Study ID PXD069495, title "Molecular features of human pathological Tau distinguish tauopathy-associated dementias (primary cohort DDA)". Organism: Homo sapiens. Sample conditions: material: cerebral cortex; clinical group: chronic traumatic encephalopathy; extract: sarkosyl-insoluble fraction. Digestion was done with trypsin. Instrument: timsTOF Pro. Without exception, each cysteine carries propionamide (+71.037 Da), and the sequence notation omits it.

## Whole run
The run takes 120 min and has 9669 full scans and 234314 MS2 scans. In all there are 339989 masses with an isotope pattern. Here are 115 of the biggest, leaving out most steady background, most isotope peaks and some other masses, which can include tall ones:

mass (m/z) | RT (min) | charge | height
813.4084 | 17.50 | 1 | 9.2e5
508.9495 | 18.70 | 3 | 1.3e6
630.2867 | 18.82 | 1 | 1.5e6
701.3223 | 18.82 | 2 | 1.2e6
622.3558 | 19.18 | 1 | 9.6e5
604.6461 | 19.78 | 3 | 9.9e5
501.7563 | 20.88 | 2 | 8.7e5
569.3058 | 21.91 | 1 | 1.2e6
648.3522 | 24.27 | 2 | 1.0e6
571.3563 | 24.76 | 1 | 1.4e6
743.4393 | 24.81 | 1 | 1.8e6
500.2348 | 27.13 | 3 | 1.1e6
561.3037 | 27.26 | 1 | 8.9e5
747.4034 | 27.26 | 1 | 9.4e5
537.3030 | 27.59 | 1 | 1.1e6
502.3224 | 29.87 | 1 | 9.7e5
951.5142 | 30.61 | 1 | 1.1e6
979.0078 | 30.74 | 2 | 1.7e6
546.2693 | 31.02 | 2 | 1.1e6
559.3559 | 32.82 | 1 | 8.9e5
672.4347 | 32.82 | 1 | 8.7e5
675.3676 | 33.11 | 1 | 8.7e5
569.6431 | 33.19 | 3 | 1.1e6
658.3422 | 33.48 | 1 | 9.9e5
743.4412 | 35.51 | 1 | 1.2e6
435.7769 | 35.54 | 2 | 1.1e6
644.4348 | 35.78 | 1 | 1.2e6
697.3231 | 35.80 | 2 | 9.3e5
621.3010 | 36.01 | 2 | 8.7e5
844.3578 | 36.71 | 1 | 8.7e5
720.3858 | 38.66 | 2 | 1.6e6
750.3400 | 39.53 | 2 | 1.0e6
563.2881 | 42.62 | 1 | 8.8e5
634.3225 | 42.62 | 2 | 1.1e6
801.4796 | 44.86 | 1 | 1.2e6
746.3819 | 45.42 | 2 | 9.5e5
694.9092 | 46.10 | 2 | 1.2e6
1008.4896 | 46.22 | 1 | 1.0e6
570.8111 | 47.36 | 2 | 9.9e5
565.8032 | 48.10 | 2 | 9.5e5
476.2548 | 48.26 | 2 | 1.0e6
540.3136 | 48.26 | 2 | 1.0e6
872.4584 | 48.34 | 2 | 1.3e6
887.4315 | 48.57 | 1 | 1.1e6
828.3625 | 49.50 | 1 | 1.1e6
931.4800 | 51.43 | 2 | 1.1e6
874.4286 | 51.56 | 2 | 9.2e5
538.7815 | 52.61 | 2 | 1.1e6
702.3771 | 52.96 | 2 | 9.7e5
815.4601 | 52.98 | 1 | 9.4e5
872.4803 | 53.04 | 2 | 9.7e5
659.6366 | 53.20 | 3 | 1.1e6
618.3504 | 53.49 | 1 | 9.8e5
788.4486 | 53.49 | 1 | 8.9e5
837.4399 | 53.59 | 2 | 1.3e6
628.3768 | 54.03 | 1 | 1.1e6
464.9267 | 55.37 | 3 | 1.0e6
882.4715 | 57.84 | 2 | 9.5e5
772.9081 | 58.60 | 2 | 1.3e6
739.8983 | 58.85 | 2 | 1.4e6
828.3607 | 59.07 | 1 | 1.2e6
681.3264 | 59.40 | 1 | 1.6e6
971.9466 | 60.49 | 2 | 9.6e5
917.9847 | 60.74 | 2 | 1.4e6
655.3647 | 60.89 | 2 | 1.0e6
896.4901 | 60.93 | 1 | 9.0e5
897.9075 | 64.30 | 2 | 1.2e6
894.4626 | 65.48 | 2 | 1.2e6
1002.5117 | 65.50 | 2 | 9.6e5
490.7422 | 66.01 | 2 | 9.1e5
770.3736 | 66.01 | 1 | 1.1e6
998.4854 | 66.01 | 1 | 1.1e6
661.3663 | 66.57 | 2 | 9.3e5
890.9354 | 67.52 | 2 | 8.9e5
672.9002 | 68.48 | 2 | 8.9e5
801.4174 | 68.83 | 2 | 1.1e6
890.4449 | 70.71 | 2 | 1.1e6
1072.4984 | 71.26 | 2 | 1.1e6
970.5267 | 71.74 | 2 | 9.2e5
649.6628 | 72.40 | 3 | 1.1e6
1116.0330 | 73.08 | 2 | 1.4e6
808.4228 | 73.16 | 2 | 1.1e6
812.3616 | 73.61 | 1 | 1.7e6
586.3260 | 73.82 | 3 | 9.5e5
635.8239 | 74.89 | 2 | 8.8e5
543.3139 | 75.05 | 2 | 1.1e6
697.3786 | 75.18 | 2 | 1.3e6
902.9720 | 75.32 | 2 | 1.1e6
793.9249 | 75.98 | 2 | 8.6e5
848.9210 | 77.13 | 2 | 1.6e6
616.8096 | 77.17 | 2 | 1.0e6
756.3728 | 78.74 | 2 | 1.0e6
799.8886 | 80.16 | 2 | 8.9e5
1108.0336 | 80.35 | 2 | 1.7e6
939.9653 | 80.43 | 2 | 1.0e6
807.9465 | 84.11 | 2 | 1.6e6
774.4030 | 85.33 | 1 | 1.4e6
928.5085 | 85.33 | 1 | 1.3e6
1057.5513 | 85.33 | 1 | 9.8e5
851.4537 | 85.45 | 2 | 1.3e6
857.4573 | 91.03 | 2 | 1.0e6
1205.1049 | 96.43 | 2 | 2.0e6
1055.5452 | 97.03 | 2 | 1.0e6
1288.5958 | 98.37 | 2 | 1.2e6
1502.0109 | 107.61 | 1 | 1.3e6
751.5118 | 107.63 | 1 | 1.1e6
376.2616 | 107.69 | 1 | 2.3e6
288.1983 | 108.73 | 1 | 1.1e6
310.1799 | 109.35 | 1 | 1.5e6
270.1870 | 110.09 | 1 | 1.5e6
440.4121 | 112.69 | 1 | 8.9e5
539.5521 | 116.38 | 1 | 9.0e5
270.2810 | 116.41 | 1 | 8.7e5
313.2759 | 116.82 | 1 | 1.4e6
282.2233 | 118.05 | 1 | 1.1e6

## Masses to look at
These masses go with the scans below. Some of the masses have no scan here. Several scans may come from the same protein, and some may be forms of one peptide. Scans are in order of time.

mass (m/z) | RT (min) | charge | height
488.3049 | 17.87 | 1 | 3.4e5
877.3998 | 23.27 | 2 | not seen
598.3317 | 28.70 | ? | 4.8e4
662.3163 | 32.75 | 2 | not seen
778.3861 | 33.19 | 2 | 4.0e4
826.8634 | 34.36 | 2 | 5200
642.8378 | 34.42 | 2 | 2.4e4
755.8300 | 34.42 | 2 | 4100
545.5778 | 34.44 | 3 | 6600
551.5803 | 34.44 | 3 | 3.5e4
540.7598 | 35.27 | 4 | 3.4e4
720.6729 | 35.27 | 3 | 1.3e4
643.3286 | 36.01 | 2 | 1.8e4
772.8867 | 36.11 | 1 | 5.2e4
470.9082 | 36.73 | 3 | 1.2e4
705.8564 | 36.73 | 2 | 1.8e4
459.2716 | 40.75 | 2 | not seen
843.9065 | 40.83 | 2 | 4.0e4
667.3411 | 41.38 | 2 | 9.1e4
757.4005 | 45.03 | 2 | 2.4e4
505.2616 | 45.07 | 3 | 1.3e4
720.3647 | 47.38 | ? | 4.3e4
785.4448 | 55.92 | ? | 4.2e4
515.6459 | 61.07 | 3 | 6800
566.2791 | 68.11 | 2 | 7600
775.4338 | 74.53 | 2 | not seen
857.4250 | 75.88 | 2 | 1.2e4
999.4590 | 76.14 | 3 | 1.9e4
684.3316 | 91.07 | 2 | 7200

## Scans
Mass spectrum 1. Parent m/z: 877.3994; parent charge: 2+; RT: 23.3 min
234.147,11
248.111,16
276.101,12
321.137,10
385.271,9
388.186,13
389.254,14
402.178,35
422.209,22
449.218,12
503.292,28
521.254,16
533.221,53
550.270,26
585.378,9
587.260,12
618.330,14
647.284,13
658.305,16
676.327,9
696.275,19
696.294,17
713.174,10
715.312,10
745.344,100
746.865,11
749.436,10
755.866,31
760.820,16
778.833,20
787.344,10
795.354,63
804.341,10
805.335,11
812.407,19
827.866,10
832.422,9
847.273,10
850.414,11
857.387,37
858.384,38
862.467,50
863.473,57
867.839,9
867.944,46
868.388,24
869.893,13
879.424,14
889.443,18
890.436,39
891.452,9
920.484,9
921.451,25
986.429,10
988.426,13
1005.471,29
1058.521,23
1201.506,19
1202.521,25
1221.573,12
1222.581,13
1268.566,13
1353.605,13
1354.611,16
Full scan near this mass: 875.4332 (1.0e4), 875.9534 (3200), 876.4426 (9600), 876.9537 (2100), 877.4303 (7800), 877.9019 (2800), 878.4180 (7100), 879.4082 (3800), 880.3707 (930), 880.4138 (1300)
Fragment ions: 234.15 [y2], 402.18 [b3], 521.25 [y5], 533.22 [b4], 696.28 [b5], 696.29 [b12 2+], 745.34 [y13 2+], 760.82 [b13 2+], 804.34 [b14 2+], 850.41 [y8], 868.39 [prec-H2O 2+], 921.45 [y9], 1058.52 [y10], 1221.57 [y11], 1222.58 [y11 13C]
Proposed peptides:
- TYHMYHAESISAESK (prob. 0.99)

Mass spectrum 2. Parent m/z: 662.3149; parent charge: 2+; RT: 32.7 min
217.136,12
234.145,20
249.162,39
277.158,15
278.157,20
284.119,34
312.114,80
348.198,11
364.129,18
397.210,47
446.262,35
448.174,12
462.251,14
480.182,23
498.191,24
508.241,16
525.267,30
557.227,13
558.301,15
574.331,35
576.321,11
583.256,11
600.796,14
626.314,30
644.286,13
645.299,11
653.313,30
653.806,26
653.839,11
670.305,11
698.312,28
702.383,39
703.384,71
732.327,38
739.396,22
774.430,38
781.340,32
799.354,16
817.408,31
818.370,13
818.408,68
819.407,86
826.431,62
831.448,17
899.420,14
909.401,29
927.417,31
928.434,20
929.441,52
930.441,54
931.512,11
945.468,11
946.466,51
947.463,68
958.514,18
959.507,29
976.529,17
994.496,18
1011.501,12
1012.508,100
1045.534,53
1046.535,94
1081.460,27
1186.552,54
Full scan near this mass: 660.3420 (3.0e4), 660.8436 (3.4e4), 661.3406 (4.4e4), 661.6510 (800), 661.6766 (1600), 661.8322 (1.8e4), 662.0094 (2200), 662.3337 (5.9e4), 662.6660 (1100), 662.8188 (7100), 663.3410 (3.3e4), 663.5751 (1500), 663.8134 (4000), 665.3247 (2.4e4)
Fragment ions: 234.15 [y2], 284.12 [a2], 312.11 [b2], 397.21 [y3], 480.18 [b3-H2O], 498.19 [b3], 508.24 [y4-NH3], 525.27 [y4], 626.31 [y5], 653.31 [prec-H2O 2+], 653.81 [prec-NH3 2+], 698.31 [b5], 739.40 [y6], 781.34 [b6-H2O], 799.35 [b6], 826.43 [y7], 899.42 [a7], 909.40 [b7-H2O], 927.42 [b7], 994.50 [y8-H2O], 1012.51 [y8], 1186.55 [y9]
Proposed peptides:
- HCWSLTQYSK (prob. 0.99)

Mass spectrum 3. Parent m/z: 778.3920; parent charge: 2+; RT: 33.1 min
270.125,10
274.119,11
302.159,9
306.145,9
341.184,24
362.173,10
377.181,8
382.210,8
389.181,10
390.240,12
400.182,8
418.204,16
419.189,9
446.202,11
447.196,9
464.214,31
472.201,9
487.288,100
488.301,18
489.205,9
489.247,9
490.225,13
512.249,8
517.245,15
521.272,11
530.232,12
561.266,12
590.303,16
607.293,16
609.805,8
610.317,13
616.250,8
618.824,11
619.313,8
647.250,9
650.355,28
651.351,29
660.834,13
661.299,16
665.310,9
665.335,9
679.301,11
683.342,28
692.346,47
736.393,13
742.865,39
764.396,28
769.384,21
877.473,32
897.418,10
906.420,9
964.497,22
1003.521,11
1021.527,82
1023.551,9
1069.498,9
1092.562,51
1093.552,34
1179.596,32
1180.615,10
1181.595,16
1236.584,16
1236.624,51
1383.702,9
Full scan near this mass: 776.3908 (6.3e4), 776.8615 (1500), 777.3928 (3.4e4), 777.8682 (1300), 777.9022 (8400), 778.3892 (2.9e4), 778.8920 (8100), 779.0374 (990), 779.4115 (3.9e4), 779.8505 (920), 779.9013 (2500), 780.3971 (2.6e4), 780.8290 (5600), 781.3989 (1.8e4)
Fragment ions: 306.15 [internal-TFG], 377.18 [b4], 390.24 [y3], 446.20 [b5-H2O], 464.21 [b5], 487.29 [y4], 517.25 [b6-H2O], 590.30 [y11 2+], 609.81 [y12-H2O 2+], 618.82 [y12 2+], 650.36 [y5], 661.30 [b8-H2O], 679.30 [b8], 683.34 [y13-H2O 2+], 692.35 [y13 2+], 742.87 [y14 2+], 764.40 [y6], 769.38 [prec-H2O 2+], 877.47 [y7], 906.42 [b10], 964.50 [y8], 1003.52 [y9-H2O], 1021.53 [y9], 1069.50 [b11], 1092.56 [y10], 1179.60 [y11], 1236.62 [y12], 1383.70 [y13]
Proposed peptides:
- ATFGSAGSINYPDKK (prob. 0.99)

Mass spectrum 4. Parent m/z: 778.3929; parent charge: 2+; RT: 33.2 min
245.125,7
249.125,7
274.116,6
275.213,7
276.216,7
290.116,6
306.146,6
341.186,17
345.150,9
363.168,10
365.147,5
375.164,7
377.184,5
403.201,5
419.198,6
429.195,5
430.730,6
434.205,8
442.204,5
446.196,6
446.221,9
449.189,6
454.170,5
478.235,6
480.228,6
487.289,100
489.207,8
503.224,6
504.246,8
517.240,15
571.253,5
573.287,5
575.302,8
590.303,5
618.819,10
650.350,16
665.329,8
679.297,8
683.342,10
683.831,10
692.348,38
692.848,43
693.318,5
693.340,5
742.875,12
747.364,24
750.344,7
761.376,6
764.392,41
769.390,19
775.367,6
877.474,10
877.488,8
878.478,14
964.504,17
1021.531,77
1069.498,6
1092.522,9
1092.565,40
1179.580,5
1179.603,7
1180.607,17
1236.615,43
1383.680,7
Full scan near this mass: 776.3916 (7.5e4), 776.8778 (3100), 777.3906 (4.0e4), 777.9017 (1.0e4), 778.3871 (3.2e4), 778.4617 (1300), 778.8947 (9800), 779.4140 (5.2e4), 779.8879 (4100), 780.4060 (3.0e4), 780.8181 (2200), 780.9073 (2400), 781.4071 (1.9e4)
Same precursor as scan 3 and at about the same time. Shared peaks include scan 3's y10, y11, y11 2+, y12, y12 2+, y13, y13 2+ and y14 2+.
Fragment ions: 249.13 [internal-TF], 275.21 [y2], 306.15 [internal-TFG], 363.17 [internal-FGSA], 375.16 [internal-NYP], 377.18 [b4], 430.73 [y7-NH3 2+], 446.20 [b5-H2O], 487.29 [y4], 504.25 [internal-YPDK], 517.24 [b6-H2O], 590.30 [y11 2+], 618.82 [y12 2+], 650.35 [y5], 679.30 [b8], 683.34 [y13-H2O 2+], 683.83 [y13-NH3 2+], 692.35 [y13 2+], 692.85 [y13 2+ 13C], 742.88 [y14 2+], 747.36 [y6-NH3], 764.39 [y6], 769.39 [prec-H2O 2+], 877.47 [y7], 964.50 [y8], 1021.53 [y9], 1069.50 [b11], 1092.57 [y10], 1179.60 [y11], 1236.62 [y12], 1383.68 [y13]
Proposed peptides:
- ATFGSAGSINYPDKK (prob. 0.99)

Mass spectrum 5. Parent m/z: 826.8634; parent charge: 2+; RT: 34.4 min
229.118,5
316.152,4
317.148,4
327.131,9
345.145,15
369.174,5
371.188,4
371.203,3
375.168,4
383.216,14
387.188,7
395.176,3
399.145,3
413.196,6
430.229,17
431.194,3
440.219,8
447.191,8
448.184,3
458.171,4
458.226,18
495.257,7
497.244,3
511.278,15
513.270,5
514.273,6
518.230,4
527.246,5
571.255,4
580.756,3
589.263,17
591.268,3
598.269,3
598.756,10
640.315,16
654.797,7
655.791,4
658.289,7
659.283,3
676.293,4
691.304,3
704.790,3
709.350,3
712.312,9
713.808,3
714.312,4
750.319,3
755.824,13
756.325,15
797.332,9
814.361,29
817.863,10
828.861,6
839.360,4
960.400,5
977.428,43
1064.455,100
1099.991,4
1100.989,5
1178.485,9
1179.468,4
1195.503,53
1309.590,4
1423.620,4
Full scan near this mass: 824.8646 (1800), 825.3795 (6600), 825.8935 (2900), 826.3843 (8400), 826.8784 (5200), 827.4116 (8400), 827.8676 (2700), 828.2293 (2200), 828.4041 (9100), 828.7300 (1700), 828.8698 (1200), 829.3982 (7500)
Fragment ions: 229.12 [internal-DL], 316.15 [internal-SDL], 317.15 [a4], 327.13 [b4-H2O], 345.15 [b4], 383.22 [y3], 387.19 [internal-ASDL], 430.23 [a5], 440.22 [b5-H2O], 447.19 [internal-SDLM], 458.23 [b5], 511.28 [y4], 571.26 [b6-H2O], 589.26 [b6], 640.32 [y5], 654.80 [y10 2+], 658.29 [b7-H2O], 676.29 [b7], 712.31 [y11 2+], 755.82 [y12 2+], 756.33 [y12 2+ 13C], 797.33 [y6-NH3], 814.36 [y6], 817.86 [prec-H2O 2+], 839.36 [b8], 960.40 [y7-NH3], 977.43 [y7], 1064.46 [y8], 1178.49 [y9-NH3], 1195.50 [y9], 1423.62 [y11]
Proposed peptides:
- AASDLMSYCEQHAR (prob. 0.99)

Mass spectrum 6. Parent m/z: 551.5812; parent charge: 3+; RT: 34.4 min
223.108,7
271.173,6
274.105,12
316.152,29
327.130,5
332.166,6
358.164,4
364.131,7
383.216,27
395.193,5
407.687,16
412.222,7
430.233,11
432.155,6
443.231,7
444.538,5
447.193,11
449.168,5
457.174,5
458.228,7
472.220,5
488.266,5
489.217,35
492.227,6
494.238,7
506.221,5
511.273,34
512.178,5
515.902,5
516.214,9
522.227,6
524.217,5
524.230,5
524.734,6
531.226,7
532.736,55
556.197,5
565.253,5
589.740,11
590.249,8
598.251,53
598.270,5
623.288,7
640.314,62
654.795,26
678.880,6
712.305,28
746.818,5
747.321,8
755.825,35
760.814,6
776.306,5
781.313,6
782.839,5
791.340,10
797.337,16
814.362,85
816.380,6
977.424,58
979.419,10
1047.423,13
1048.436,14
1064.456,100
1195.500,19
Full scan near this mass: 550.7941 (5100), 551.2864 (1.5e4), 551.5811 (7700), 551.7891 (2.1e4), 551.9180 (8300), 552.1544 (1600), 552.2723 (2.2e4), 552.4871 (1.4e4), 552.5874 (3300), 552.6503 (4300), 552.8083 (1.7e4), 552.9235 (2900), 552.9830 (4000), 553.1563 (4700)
The same neutral mass as scan 5, in a different charge state and at about the same time. The peaks in common include that scan's y5, y6, y7, y8, y9, y10 2+, y11 2+ and y12 2+.
Fragment ions: 274.11 [internal-ASD], 316.15 [internal-SDL], 327.13 [b4-H2O], 332.17 [internal-LMS], 383.22 [y3], 407.69 [y6 2+], 430.23 [a5], 432.16 [internal-CEQ], 447.19 [internal-SDLM], 458.23 [b5], 489.22 [y7 2+], 511.27 [y4], 524.22 [y8-NH3 2+], 532.74 [y8 2+], 589.74 [y9-NH3 2+], 598.25 [y9 2+], 623.29 [y5-NH3], 640.31 [y5], 654.80 [y10 2+], 712.31 [y11 2+], 746.82 [y12-H2O 2+], 747.32 [y12-NH3 2+], 755.83 [y12 2+], 782.84 [y13-NH3 2+], 791.34 [y13 2+], 797.34 [y6-NH3], 814.36 [y6], 977.42 [y7], 1047.42 [y8-NH3], 1064.46 [y8], 1195.50 [y9]
Proposed peptides:
- AASDLMSYCEQHAR (prob. 0.99)

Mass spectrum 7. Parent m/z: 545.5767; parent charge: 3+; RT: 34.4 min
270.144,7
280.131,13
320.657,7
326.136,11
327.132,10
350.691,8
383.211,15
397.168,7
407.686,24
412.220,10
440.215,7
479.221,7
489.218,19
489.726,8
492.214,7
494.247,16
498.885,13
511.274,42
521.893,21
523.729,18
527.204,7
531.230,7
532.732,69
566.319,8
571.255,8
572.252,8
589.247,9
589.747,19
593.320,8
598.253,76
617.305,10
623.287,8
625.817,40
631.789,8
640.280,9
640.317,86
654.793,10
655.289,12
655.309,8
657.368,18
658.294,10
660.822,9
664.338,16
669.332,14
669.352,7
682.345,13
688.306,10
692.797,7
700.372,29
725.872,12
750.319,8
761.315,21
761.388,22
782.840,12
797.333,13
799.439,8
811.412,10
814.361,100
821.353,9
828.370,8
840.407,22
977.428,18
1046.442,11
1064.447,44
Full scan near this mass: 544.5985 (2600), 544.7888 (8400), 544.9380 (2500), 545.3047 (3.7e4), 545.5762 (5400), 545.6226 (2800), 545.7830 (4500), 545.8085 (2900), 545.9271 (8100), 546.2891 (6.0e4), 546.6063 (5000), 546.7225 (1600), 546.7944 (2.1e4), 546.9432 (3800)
Fragment ions: 320.66 [y5 2+], 327.13 [b4], 383.21 [y3], 407.69 [y6 2+], 412.22 [a5], 440.22 [b5], 489.22 [y7 2+], 494.25 [y4-NH3], 511.27 [y4], 521.89 [y13 3+], 523.73 [y8-H2O 2+], 532.73 [y8 2+], 571.26 [b6], 589.25 [y9-H2O 2+], 589.75 [y9-NH3 2+], 598.25 [y9 2+], 623.29 [y5-NH3], 640.28 [b7-H2O], 640.32 [y5], 654.79 [y10 2+], 655.29 [y10 2+ 13C], 658.29 [b7], 797.33 [y6-NH3], 814.36 [y6], 821.35 [b8], 977.43 [y7], 1046.44 [y8-H2O], 1064.45 [y8]
Proposed peptides:
- AAS(-h2o)DLMSYCEQHAR (prob. 0.45)
- AASD(-h2o)LMSYCEQHAR (prob. 0.40)
- none of these (prob. 0.15)

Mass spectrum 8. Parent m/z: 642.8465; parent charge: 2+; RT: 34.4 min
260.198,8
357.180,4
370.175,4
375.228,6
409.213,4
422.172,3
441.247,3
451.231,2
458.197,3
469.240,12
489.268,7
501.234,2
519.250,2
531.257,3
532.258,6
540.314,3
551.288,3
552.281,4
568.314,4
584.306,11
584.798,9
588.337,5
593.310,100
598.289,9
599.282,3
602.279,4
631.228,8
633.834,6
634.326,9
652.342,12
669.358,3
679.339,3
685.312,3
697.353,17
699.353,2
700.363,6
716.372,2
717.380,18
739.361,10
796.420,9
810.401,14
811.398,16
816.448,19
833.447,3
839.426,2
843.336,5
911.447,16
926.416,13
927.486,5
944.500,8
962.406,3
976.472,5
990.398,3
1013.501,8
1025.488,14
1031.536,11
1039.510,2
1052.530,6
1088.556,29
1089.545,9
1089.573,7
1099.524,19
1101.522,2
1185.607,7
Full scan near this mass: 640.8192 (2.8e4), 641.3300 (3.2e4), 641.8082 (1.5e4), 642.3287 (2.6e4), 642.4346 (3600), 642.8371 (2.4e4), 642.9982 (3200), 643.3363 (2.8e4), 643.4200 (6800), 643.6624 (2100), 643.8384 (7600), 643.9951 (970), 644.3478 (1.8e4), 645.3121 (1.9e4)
Fragment ions: 260.20 [y2], 357.18 [internal-QVE], 370.18 [internal-PGSQ], 375.23 [y3], 441.25 [a5], 451.23 [b5-H2O], 469.24 [b5], 489.27 [y4], 540.31 [a6], 551.29 [b6-NH3], 568.31 [b6], 584.31 [y11-H2O 2+], 584.80 [y11-NH3 2+], 588.34 [y5], 593.31 [y11 2+], 633.83 [prec-H2O 2+], 634.33 [prec-NH3 2+], 669.36 [a7], 679.34 [b7-H2O], 697.35 [b7], 717.38 [y6], 796.42 [b8], 816.45 [y7], 927.49 [y8-NH3], 944.50 [y8], 1025.49 [b10], 1031.54 [y9], 1088.56 [y10], 1185.61 [y11]
Proposed peptides:
- VPGSQVEVNDIK (prob. 0.99)

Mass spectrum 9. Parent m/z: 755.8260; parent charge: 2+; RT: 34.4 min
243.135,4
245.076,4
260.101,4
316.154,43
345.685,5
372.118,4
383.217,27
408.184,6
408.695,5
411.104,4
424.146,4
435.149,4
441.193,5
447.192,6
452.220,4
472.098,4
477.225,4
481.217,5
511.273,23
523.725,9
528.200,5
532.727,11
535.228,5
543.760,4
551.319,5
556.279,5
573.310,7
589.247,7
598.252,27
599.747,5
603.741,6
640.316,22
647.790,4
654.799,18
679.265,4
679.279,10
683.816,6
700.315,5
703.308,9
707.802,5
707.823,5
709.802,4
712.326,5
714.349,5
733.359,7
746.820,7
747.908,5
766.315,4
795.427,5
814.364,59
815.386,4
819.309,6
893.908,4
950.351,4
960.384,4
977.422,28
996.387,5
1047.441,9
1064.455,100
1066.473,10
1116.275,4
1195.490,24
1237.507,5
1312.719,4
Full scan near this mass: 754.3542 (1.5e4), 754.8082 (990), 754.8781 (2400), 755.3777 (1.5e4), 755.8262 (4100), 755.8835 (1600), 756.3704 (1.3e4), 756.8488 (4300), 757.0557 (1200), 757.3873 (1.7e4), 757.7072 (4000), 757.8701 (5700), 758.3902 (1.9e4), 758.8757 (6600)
Against scan 5, this peptide measures about 142.07 Da lighter. Recurring here: scan 5's y3, y4, y5, y6, y7, y8, y9 and y10 2+. Moved by the same mass: scan 5's b5 to 316.15 (b3 here), b6 to 447.19 (b4 here).
Fragment ions: 316.15 [b3], 383.22 [y3], 447.19 [b4], 511.27 [y4], 523.73 [y8-H2O 2+], 532.73 [y8 2+], 589.25 [y9-H2O 2+], 598.25 [y9 2+], 640.32 [y5], 654.80 [y10 2+], 679.28 [b6-H2O], 703.31 [y11-H2O 2+], 746.82 [prec-H2O 2+], 814.36 [y6], 960.38 [y7-NH3], 977.42 [y7], 1047.44 [y8-NH3], 1064.46 [y8], 1195.49 [y9]
Proposed peptides:
- SDLMSYCEQHAR (prob. 0.99)

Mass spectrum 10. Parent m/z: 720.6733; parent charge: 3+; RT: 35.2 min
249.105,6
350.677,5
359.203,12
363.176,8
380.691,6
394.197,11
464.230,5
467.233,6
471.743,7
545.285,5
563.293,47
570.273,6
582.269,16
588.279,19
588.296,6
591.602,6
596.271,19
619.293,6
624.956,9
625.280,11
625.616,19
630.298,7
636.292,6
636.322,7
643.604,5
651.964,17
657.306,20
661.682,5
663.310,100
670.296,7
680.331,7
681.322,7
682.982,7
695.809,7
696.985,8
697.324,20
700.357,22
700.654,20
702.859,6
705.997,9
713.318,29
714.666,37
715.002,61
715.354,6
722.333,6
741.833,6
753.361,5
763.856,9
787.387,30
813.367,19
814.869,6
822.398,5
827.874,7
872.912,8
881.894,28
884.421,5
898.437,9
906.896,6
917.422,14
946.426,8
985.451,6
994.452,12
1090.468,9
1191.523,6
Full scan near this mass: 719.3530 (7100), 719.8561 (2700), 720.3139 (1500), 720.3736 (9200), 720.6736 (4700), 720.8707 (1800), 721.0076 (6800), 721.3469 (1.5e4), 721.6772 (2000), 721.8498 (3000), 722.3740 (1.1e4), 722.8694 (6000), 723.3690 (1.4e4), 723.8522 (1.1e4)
Fragment ions: 350.68 [y6 2+], 359.20 [y3], 363.18 [internal-PQH], 394.20 [y7 2+], 545.29 [y5-H2O], 563.29 [y5], 596.27 [y10 2+], 619.29 [b6-NH3], 636.32 [b6], 663.31 [y17 3+], 696.99 [y18 3+], 697.32 [y18 3+ 13C], 700.36 [y6], 713.32 [y12 2+], 714.67 [prec-H2O 3+], 715.00 [prec-NH3 3+], 787.39 [y7], 813.37 [y14 2+], 822.40 [b8], 827.87 [b15 2+], 872.91 [y15-H2O 2+], 881.89 [y15 2+], 985.45 [y17-H2O 2+], 994.45 [y17 2+], 1090.47 [y9], 1191.52 [y10]
Proposed peptides:
- ATPQHTVSFTCESHGFSPR (prob. 0.99)

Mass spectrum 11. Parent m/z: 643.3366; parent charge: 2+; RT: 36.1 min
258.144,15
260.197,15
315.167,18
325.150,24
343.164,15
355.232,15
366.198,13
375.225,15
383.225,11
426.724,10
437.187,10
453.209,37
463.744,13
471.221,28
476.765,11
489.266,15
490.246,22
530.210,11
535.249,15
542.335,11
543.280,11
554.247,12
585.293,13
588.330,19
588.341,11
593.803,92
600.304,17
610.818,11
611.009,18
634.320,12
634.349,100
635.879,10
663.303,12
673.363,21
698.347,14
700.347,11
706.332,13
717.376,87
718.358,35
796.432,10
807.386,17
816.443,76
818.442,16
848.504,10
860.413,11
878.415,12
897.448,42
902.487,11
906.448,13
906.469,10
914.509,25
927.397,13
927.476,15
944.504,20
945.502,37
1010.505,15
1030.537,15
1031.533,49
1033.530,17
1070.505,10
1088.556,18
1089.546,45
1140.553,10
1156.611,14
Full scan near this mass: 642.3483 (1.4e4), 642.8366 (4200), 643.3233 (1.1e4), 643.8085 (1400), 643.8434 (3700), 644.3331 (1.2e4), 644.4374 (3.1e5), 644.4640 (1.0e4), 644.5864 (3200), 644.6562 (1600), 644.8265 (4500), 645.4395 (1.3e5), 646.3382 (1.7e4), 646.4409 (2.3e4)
Fragment ions: 260.20 [y2], 325.15 [internal-EVN-H2O], 343.16 [internal-EVN], 375.23 [y3], 489.27 [y4], 585.29 [y11-NH3 2+], 588.33 [y5], 593.80 [y11 2+], 634.32 [prec-H2O 2+], 698.35 [b7], 700.35 [y6-NH3], 717.38 [y6], 816.44 [y7], 927.48 [y8-H2O], 945.50 [y8], 1089.55 [y10]
Proposed peptides:
- VPGSQ(deam)VEVNDIK (prob. 0.35)
- none of these (prob. 0.65)

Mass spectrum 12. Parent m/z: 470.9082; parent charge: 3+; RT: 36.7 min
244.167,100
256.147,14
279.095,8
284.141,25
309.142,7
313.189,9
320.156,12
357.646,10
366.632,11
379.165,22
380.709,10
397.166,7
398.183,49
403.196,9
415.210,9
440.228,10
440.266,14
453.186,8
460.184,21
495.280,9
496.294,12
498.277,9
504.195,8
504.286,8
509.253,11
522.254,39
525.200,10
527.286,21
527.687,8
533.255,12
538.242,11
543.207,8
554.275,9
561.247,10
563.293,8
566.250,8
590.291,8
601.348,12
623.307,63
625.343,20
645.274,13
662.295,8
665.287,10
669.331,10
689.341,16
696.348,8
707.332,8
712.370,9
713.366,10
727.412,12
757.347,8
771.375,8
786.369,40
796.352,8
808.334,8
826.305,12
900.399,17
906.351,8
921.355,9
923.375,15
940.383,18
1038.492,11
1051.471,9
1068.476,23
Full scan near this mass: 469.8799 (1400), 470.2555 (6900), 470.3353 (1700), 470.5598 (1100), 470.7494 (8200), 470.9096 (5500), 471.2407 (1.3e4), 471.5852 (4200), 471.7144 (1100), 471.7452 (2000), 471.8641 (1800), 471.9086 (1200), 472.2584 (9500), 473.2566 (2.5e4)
Fragment ions: 244.17 [y2], 398.18 [internal-PWN], 522.25 [y4], 543.21 [internal-YTYD], 561.25 [internal-PWNY], 623.31 [y5], 625.34 [b5], 662.30 [internal-PWNYT], 771.38 [b6-NH3], 786.37 [y6], 900.40 [y7], 1068.48 [y8-H2O]
Proposed peptides:
- VKPWNYTYDPK (prob. 0.99)

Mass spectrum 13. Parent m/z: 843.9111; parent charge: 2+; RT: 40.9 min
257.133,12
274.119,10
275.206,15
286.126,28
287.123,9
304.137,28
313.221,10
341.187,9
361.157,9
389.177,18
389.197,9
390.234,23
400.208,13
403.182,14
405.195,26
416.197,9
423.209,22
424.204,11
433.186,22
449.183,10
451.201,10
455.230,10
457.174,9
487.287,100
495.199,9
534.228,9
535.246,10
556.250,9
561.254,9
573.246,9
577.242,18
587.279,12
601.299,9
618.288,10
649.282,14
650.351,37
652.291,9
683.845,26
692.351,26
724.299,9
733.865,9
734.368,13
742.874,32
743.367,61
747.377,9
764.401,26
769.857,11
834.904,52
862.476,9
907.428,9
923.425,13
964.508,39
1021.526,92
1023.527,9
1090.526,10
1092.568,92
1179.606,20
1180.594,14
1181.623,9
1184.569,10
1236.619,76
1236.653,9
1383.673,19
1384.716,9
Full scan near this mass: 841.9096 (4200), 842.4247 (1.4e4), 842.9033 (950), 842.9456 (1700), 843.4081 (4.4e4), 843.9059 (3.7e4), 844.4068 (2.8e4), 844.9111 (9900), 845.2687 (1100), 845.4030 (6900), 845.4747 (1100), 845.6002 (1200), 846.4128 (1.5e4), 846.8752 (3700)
Compared with scan 4, the neutral mass is about 131.04 Da heavier. Shared peaks include scan 4's y8, y9, y10, y11, y12, y13, y13 2+ and y14 2+.
Fragment ions: 275.21 [y2], 286.13 [b3-H2O], 304.14 [b3], 390.23 [y3], 423.21 [a4], 433.19 [b4-H2O], 451.20 [b4], 487.29 [y4], 577.24 [b6-H2O], 650.35 [y5], 683.85 [y13-NH3 2+], 692.35 [y13 2+], 733.87 [y14-H2O 2+], 734.37 [y14-NH3 2+], 742.87 [y14 2+], 747.38 [y6-NH3], 764.40 [y6], 834.90 [prec-H2O 2+], 923.43 [b10], 964.51 [y8], 1021.53 [y9], 1092.57 [y10], 1179.61 [y11], 1236.62 [y12], 1383.67 [y13]
Proposed peptides:
- MATFGSAGSINYPDKK (prob. 0.99)

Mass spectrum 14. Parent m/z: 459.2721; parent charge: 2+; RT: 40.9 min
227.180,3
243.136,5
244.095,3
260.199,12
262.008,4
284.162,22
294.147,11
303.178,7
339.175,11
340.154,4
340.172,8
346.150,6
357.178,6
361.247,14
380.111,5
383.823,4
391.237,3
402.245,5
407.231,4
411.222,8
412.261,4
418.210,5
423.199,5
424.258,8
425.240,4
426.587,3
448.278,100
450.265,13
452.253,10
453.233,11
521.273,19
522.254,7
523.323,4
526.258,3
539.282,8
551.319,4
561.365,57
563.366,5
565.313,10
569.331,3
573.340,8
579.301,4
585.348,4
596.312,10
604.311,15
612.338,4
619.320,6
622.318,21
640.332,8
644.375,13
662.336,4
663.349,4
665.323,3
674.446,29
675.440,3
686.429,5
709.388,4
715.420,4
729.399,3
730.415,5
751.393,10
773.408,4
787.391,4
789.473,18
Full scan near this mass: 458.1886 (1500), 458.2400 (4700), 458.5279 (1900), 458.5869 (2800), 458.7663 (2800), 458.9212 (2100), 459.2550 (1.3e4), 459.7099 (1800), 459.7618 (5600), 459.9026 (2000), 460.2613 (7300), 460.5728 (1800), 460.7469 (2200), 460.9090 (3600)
Fragment ions: 244.10 [b2], 260.20 [y2], 340.15 [b3-NH3], 357.18 [b3], 361.25 [y3], 448.28 [y4], 450.27 [prec-H2O 2+], 452.25 [b4-H2O], 453.23 [b4-NH3], 539.28 [b5-H2O], 561.37 [y5], 640.33 [b6-H2O], 674.45 [y6], 789.47 [y7]
Proposed peptides:
- QDLLSTLK (prob. 0.50)
- QDLISTIK (prob. 0.50)

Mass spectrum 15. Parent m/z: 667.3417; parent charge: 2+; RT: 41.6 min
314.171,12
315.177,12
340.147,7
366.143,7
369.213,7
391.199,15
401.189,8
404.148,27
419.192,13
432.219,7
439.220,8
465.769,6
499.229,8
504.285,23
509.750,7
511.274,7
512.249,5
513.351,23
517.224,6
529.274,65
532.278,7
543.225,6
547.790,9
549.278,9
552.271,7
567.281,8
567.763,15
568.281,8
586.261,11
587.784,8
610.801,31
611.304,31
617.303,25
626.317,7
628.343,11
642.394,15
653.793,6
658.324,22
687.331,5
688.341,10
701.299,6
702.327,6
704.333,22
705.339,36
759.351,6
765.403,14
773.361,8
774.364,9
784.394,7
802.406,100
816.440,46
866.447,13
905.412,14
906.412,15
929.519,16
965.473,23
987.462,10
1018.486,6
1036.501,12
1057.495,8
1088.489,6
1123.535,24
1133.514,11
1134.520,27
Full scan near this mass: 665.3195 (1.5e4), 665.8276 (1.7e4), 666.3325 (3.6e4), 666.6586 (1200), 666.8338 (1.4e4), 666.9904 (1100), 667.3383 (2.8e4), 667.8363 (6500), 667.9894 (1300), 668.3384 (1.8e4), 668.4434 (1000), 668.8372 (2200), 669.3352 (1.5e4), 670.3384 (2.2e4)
Fragment ions: 369.21 [b4], 419.19 [internal-PSAY], 504.29 [a5], 509.75 [y10-H2O 2+], 532.28 [b5], 610.80 [y12 2+], 611.30 [y12 2+ 13C], 658.32 [prec-H2O 2+], 687.33 [y7-H2O], 705.34 [y7], 784.39 [y8-H2O], 802.41 [y8], 965.47 [y9], 1018.49 [y10-H2O], 1036.50 [y10], 1123.54 [y11]
Proposed peptides:
- IPSAYPAGLSSDR (prob. 0.99)

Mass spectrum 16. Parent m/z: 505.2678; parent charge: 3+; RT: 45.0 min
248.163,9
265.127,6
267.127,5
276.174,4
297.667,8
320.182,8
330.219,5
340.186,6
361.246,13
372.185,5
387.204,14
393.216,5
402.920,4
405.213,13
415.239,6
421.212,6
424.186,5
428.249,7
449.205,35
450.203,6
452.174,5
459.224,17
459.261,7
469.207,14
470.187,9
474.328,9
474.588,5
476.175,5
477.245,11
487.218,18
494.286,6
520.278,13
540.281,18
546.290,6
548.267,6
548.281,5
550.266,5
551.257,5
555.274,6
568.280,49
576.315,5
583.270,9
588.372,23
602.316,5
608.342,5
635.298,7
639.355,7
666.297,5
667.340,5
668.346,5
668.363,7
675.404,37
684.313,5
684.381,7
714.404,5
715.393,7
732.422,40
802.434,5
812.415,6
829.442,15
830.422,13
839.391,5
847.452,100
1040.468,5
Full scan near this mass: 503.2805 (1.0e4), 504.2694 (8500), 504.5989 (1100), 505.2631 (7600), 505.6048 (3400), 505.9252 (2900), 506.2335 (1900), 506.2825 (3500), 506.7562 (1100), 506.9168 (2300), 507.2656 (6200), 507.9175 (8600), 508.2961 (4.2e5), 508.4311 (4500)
Fragment ions: 248.16 [y2], 276.17 [b2], 361.25 [y3], 372.19 [internal-GSNL], 387.20 [b3-H2O], 405.21 [b3], 421.21 [internal-KEY], 428.25 [internal-SNLI], 474.33 [y4], 520.28 [internal-KEYV], 540.28 [a4], 546.29 [y10-H2O 2+], 550.27 [b4-H2O], 551.26 [b4-NH3], 568.28 [b4], 588.37 [y5], 639.36 [a5], 667.34 [b5], 675.40 [y6], 714.40 [y7-H2O], 715.39 [y7-NH3], 732.42 [y7], 829.44 [y8-H2O], 830.42 [y8-NH3], 839.39 [b7], 847.45 [y8], 1040.47 [b9]
Proposed peptides:
- FKEYVN(deam)GSNLITK (prob. 0.99)

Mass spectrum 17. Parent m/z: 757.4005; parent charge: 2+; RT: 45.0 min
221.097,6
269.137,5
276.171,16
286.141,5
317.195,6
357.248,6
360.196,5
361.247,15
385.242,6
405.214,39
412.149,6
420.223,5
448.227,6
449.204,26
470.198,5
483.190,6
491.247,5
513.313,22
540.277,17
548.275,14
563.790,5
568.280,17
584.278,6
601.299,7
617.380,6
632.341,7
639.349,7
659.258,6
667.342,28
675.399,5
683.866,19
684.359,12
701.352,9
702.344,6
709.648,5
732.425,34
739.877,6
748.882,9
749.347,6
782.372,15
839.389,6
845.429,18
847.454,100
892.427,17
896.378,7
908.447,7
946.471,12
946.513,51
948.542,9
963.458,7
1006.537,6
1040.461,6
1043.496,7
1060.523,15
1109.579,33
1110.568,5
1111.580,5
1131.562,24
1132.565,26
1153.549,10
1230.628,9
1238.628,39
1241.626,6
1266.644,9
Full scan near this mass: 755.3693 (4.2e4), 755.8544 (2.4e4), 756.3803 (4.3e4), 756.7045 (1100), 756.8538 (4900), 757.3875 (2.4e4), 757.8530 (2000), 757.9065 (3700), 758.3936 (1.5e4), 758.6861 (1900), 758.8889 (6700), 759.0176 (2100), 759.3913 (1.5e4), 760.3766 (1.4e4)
Same neutral mass as scan 16, at another charge and at about the same time. Shared peaks include that scan's b4, b5, b7, b9, y3, y6, y7 and y8.
Fragment ions: 276.17 [b2], 361.25 [y3], 405.21 [b3], 568.28 [b4], 639.35 [a5], 667.34 [b5], 675.40 [y6], 683.87 [y12 2+], 684.36 [b12 2+], 732.43 [y7], 748.88 [prec-NH3 2+], 782.37 [b6], 839.39 [b7], 847.45 [y8], 946.51 [y9], 1040.46 [b9], 1109.58 [y10], 1153.55 [b10], 1238.63 [y11], 1266.64 [b11]
Proposed peptides:
- FKEYVN(deam)GSNLITK (prob. 0.99)

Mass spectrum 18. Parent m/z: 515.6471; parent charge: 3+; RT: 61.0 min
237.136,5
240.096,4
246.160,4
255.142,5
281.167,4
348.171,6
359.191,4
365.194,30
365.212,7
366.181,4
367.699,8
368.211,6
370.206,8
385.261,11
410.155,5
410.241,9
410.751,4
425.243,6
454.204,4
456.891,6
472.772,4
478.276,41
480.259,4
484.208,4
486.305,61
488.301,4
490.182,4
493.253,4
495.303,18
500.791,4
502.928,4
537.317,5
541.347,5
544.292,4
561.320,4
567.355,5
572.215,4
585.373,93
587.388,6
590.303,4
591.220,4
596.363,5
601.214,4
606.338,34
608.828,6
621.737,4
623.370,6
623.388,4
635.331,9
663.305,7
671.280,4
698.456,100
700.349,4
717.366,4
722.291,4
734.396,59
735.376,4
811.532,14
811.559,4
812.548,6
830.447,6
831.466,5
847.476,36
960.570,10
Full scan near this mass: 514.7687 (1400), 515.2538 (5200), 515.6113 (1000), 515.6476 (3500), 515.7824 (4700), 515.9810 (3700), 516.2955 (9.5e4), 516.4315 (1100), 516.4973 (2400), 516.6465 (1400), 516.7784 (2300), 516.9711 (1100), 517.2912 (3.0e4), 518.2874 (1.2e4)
Fragment ions: 237.14 [b2], 255.14 [y2-NH3], 348.17 [b3-NH3], 359.19 [b6-NH3 2+], 365.19 [b3], 367.70 [b6 2+], 370.21 [internal-QIQ], 385.26 [y3], 478.28 [b4], 486.31 [y4], 567.36 [y5-H2O], 585.37 [y5], 606.34 [b5], 698.46 [y6], 717.37 [b6-NH3], 734.40 [b6], 811.53 [y7], 830.45 [b7-NH3], 847.48 [b7], 960.57 [b8]
Proposed peptides:
- VHQIQQILVTLPR (prob. 0.99)

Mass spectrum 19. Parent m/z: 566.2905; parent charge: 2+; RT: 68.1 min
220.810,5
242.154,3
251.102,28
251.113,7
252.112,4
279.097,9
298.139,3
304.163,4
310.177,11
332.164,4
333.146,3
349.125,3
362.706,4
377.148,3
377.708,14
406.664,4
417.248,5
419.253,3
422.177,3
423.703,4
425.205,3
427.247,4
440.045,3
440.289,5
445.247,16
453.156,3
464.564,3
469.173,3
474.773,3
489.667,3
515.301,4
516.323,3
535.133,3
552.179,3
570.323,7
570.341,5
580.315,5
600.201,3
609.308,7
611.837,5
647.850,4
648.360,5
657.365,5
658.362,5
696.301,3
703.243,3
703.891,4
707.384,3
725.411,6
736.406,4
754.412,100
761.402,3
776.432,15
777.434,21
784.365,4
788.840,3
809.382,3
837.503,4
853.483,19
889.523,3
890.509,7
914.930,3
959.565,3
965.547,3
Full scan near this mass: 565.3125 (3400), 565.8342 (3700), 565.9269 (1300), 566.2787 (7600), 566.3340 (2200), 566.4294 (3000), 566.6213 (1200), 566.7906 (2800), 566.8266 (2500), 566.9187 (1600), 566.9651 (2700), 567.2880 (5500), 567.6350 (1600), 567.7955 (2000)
Fragment ions: 251.10 [a2], 279.10 [b2], 310.18 [y2], 377.71 [y6 2+], 427.25 [y7 2+], 445.25 [internal-PSFL], 570.32 [y4], 657.37 [y5], 736.41 [y6-H2O], 754.41 [y6], 853.48 [y7]
Proposed peptides:
- DYVPSFLYK (prob. 0.99)

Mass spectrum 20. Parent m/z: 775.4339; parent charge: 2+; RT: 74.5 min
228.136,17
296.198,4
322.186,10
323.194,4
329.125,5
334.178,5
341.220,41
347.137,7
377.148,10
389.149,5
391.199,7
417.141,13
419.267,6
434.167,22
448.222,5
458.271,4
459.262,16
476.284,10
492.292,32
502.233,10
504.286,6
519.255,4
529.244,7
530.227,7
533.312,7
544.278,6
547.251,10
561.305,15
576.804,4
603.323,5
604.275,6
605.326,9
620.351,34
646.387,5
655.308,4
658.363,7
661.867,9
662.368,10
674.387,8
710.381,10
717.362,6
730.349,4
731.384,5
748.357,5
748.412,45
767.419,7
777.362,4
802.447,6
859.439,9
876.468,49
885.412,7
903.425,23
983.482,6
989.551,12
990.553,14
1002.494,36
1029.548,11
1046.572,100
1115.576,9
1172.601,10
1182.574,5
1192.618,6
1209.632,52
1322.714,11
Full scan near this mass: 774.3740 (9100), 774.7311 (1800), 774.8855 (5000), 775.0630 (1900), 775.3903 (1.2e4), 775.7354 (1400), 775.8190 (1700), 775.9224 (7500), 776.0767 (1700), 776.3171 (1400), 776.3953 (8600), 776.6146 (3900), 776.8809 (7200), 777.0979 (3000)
Fragment ions: 228.14 [b2], 322.19 [y2], 334.18 [internal-LYG], 341.22 [b3], 391.20 [internal-NLY], 448.22 [internal-NLYG], 476.28 [a4], 492.29 [y4], 504.29 [b4], 533.31 [a5], 544.28 [b5-NH3], 561.31 [b5], 603.32 [y5-NH3], 605.33 [y10 2+], 620.35 [y5], 661.87 [y11 2+], 662.37 [y11 2+ 13C], 674.39 [b6], 710.38 [y12-NH3 2+], 731.38 [y6-NH3], 748.41 [y6], 802.45 [b7], 859.44 [y7-NH3], 876.47 [y7], 989.55 [y8], 990.55 [y8 13C], 1029.55 [y9-NH3], 1046.57 [y9], 1115.58 [b10], 1192.62 [y10-NH3], 1209.63 [y10], 1322.71 [y11]
Proposed peptides:
- INLYGLQQQGIFR (prob. 0.99)

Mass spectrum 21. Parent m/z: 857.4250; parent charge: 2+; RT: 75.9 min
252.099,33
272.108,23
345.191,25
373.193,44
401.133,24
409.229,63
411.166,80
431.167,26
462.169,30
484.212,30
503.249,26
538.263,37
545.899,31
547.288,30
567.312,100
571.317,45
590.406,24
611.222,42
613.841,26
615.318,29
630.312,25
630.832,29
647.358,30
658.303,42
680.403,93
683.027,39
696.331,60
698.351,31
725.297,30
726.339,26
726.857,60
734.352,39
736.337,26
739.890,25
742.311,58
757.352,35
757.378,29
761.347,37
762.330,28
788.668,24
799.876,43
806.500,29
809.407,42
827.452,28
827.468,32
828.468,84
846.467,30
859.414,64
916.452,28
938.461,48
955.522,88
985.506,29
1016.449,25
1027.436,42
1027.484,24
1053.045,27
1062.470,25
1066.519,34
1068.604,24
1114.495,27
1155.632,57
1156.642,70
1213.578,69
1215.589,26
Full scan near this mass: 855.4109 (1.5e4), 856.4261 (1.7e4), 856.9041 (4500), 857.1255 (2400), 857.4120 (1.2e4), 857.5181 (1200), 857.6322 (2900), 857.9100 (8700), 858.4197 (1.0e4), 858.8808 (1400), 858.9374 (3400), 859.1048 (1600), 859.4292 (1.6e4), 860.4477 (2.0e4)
Fragment ions: 345.19 [a3], 373.19 [b3], 538.26 [y4], 630.31 [b5-H2O], 696.33 [y6], 726.34 [y12-H2O 2+], 809.41 [y7], 938.46 [y8], 1066.52 [y9], 1213.58 [y10]
Proposed peptides:
- IMQQFQELSAEFSR (prob. 0.99)

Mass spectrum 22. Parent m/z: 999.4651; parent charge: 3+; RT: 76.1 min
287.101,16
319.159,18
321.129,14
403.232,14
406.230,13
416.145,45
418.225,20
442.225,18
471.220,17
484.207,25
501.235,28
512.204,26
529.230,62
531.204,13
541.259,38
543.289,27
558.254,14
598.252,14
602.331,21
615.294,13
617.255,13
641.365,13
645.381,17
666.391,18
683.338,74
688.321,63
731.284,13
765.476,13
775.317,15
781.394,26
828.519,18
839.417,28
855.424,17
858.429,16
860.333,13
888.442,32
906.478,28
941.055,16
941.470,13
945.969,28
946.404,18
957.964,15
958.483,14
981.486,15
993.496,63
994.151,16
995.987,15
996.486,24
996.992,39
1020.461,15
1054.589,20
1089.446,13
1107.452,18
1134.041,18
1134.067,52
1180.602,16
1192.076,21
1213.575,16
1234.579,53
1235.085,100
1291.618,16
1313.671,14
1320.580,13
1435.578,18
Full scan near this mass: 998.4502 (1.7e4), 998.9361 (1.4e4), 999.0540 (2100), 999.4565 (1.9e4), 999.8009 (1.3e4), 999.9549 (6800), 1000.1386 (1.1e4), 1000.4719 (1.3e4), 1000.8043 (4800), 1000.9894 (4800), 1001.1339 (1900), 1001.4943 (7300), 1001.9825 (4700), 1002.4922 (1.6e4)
Fragment ions: 287.10 [b3], 406.23 [y4], 416.15 [b4], 512.20 [b5-NH3], 529.23 [b5], 543.29 [y5], 598.25 [b6-H2O], 683.34 [y13 2+], 731.28 [b7], 781.39 [y15 2+], 860.33 [b8-H2O], 888.44 [y17 2+], 906.48 [y8], 993.50 [y9], 995.99 [y19 2+], 996.49 [y19 2+ 13C], 996.99 [y19 2+ 13C2], 1089.45 [b10-H2O], 1107.45 [b10], 1234.58 [y23 2+], 1235.09 [y23 2+ 13C], 1291.62 [y12-NH3], 1320.58 [b12], 1435.58 [b13]
Proposed peptides:
- N(deam)GNELSDFQTNVDPVGESVSYSIHSTAK (prob. 0.95)
- NGN(deam)ELSDFQTNVDPVGESVSYSIHSTAK (prob. 0.05)

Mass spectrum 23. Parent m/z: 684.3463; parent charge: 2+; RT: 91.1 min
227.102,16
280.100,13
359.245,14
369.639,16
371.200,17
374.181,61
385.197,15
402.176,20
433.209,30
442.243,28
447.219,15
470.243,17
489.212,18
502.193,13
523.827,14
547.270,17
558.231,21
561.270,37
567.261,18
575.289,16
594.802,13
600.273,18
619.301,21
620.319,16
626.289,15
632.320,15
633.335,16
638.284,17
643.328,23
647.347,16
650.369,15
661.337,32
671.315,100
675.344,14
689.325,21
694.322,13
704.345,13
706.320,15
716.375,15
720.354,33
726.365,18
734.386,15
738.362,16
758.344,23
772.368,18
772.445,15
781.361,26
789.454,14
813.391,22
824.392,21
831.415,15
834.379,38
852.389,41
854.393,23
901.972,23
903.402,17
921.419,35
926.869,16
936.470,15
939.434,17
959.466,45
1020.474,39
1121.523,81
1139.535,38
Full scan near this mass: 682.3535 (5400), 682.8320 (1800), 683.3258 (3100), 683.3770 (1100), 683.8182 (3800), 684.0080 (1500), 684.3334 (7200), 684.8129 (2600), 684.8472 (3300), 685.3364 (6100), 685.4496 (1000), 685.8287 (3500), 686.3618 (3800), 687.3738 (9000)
Fragment ions: 374.18 [a4], 402.18 [b4], 489.21 [b5], 558.23 [b6-H2O], 671.32 [b7-H2O], 675.34 [prec-H2O 2+], 689.33 [b7], 824.39 [a8], 834.38 [b8-H2O], 852.39 [b8], 921.42 [b9-H2O], 1020.47 [b10-H2O], 1121.52 [b11-H2O], 1139.54 [b11]
Proposed peptides:
- ASGWSSIYSVTIP (prob. 0.99)

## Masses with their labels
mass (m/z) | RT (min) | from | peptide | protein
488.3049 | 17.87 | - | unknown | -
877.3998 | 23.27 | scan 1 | TYHMYHAESISAESK | SRGAP3 (or a close relative)
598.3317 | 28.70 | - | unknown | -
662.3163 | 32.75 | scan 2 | HCWSLTQYSK | GYG1
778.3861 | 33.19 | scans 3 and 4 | ATFGSAGSINYPDKK | SRGAP3
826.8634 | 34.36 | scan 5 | AASDLMSYCEQHAR | GNG7
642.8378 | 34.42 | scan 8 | VPGSQVEVNDIK | SRGAP3
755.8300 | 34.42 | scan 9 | SDLMSYCEQHAR | GNG7
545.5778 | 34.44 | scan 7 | AAS(-h2o)DLMSYCEQHAR (site uncertain) | GNG7
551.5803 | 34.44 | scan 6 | AASDLMSYCEQHAR | GNG7
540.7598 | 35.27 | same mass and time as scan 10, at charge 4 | ATPQHTVSFTCESHGFSPR | SIRPA (or a close relative)
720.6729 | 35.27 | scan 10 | ATPQHTVSFTCESHGFSPR | SIRPA (or a close relative)
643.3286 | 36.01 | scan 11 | VPGSQ(deam)VEVNDIK (only a guess) | SRGAP3, if the peptide is right
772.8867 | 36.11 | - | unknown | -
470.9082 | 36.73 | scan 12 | VKPWNYTYDPK | GYG1
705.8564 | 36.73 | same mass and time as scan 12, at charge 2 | VKPWNYTYDPK | GYG1
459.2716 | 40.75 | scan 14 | QDLLSTLK (I or L uncertain) | SRGAP3 (or a close relative)
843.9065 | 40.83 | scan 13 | MATFGSAGSINYPDKK | SRGAP3
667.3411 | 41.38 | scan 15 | IPSAYPAGLSSDR | SMCR8
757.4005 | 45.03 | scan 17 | FKEYVN(deam)GSNLITK | SRGAP3
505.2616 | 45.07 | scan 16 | FKEYVN(deam)GSNLITK | SRGAP3
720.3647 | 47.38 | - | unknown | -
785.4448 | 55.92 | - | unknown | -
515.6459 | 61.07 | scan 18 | VHQIQQILVTLPR | SRGAP3
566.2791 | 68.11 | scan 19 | DYVPSFLYK | SMCR8
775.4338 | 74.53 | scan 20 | INLYGLQQQGIFR | SRGAP3
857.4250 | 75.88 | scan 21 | IMQQFQELSAEFSR | SMCR8
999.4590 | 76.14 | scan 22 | N(deam)GNELSDFQTNVDPVGESVSYSIHSTAK (site uncertain) | SIRPA
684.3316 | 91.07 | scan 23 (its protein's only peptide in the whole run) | ASGWSSIYSVTIP | SEPTIN8 (rests on one peptide)

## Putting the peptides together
- Scans 1, 3, 4, 8, 13, 14, 16, 17, 18 and 20: 8 peptides of SLIT-ROBO Rho GTPase-activating protein 3 (SRGAP3, O43295). These scans cover residues 166-180, 443-455, 530-554, 598-605, 613-625 and 914-929 of its 1099 residues. 2 of the peptides could also come from a close relative. Scan 11 may belong here too.
- Scans 2 and 12: 2 peptides of Glycogenin-1 (GYG1, P46976). These scans cover residues 88-97 and 217-227 of its 350 residues.
- Scans 5, 6, 7 and 9: 2 peptides of Guanine nucleotide-binding protein G(I)/G(S)/G(O) subunit gamma-7 (GNG7, O60262). These scans cover residues 31-44 of its 68 residues.
- Scans 10 and 22: 2 peptides of Tyrosine-protein phosphatase non-receptor type substrate 1 (SIRPA, P78324). These scans cover residues 160-178 and 187-214 of its 504 residues. 1 of the peptides could also come from a close relative.
- Scans 15, 19 and 21: 3 peptides of Guanine nucleotide exchange protein SMCR8 (SMCR8, Q8TEV9). These scans cover residues 165-178, 689-701 and 928-936 of its 937 residues.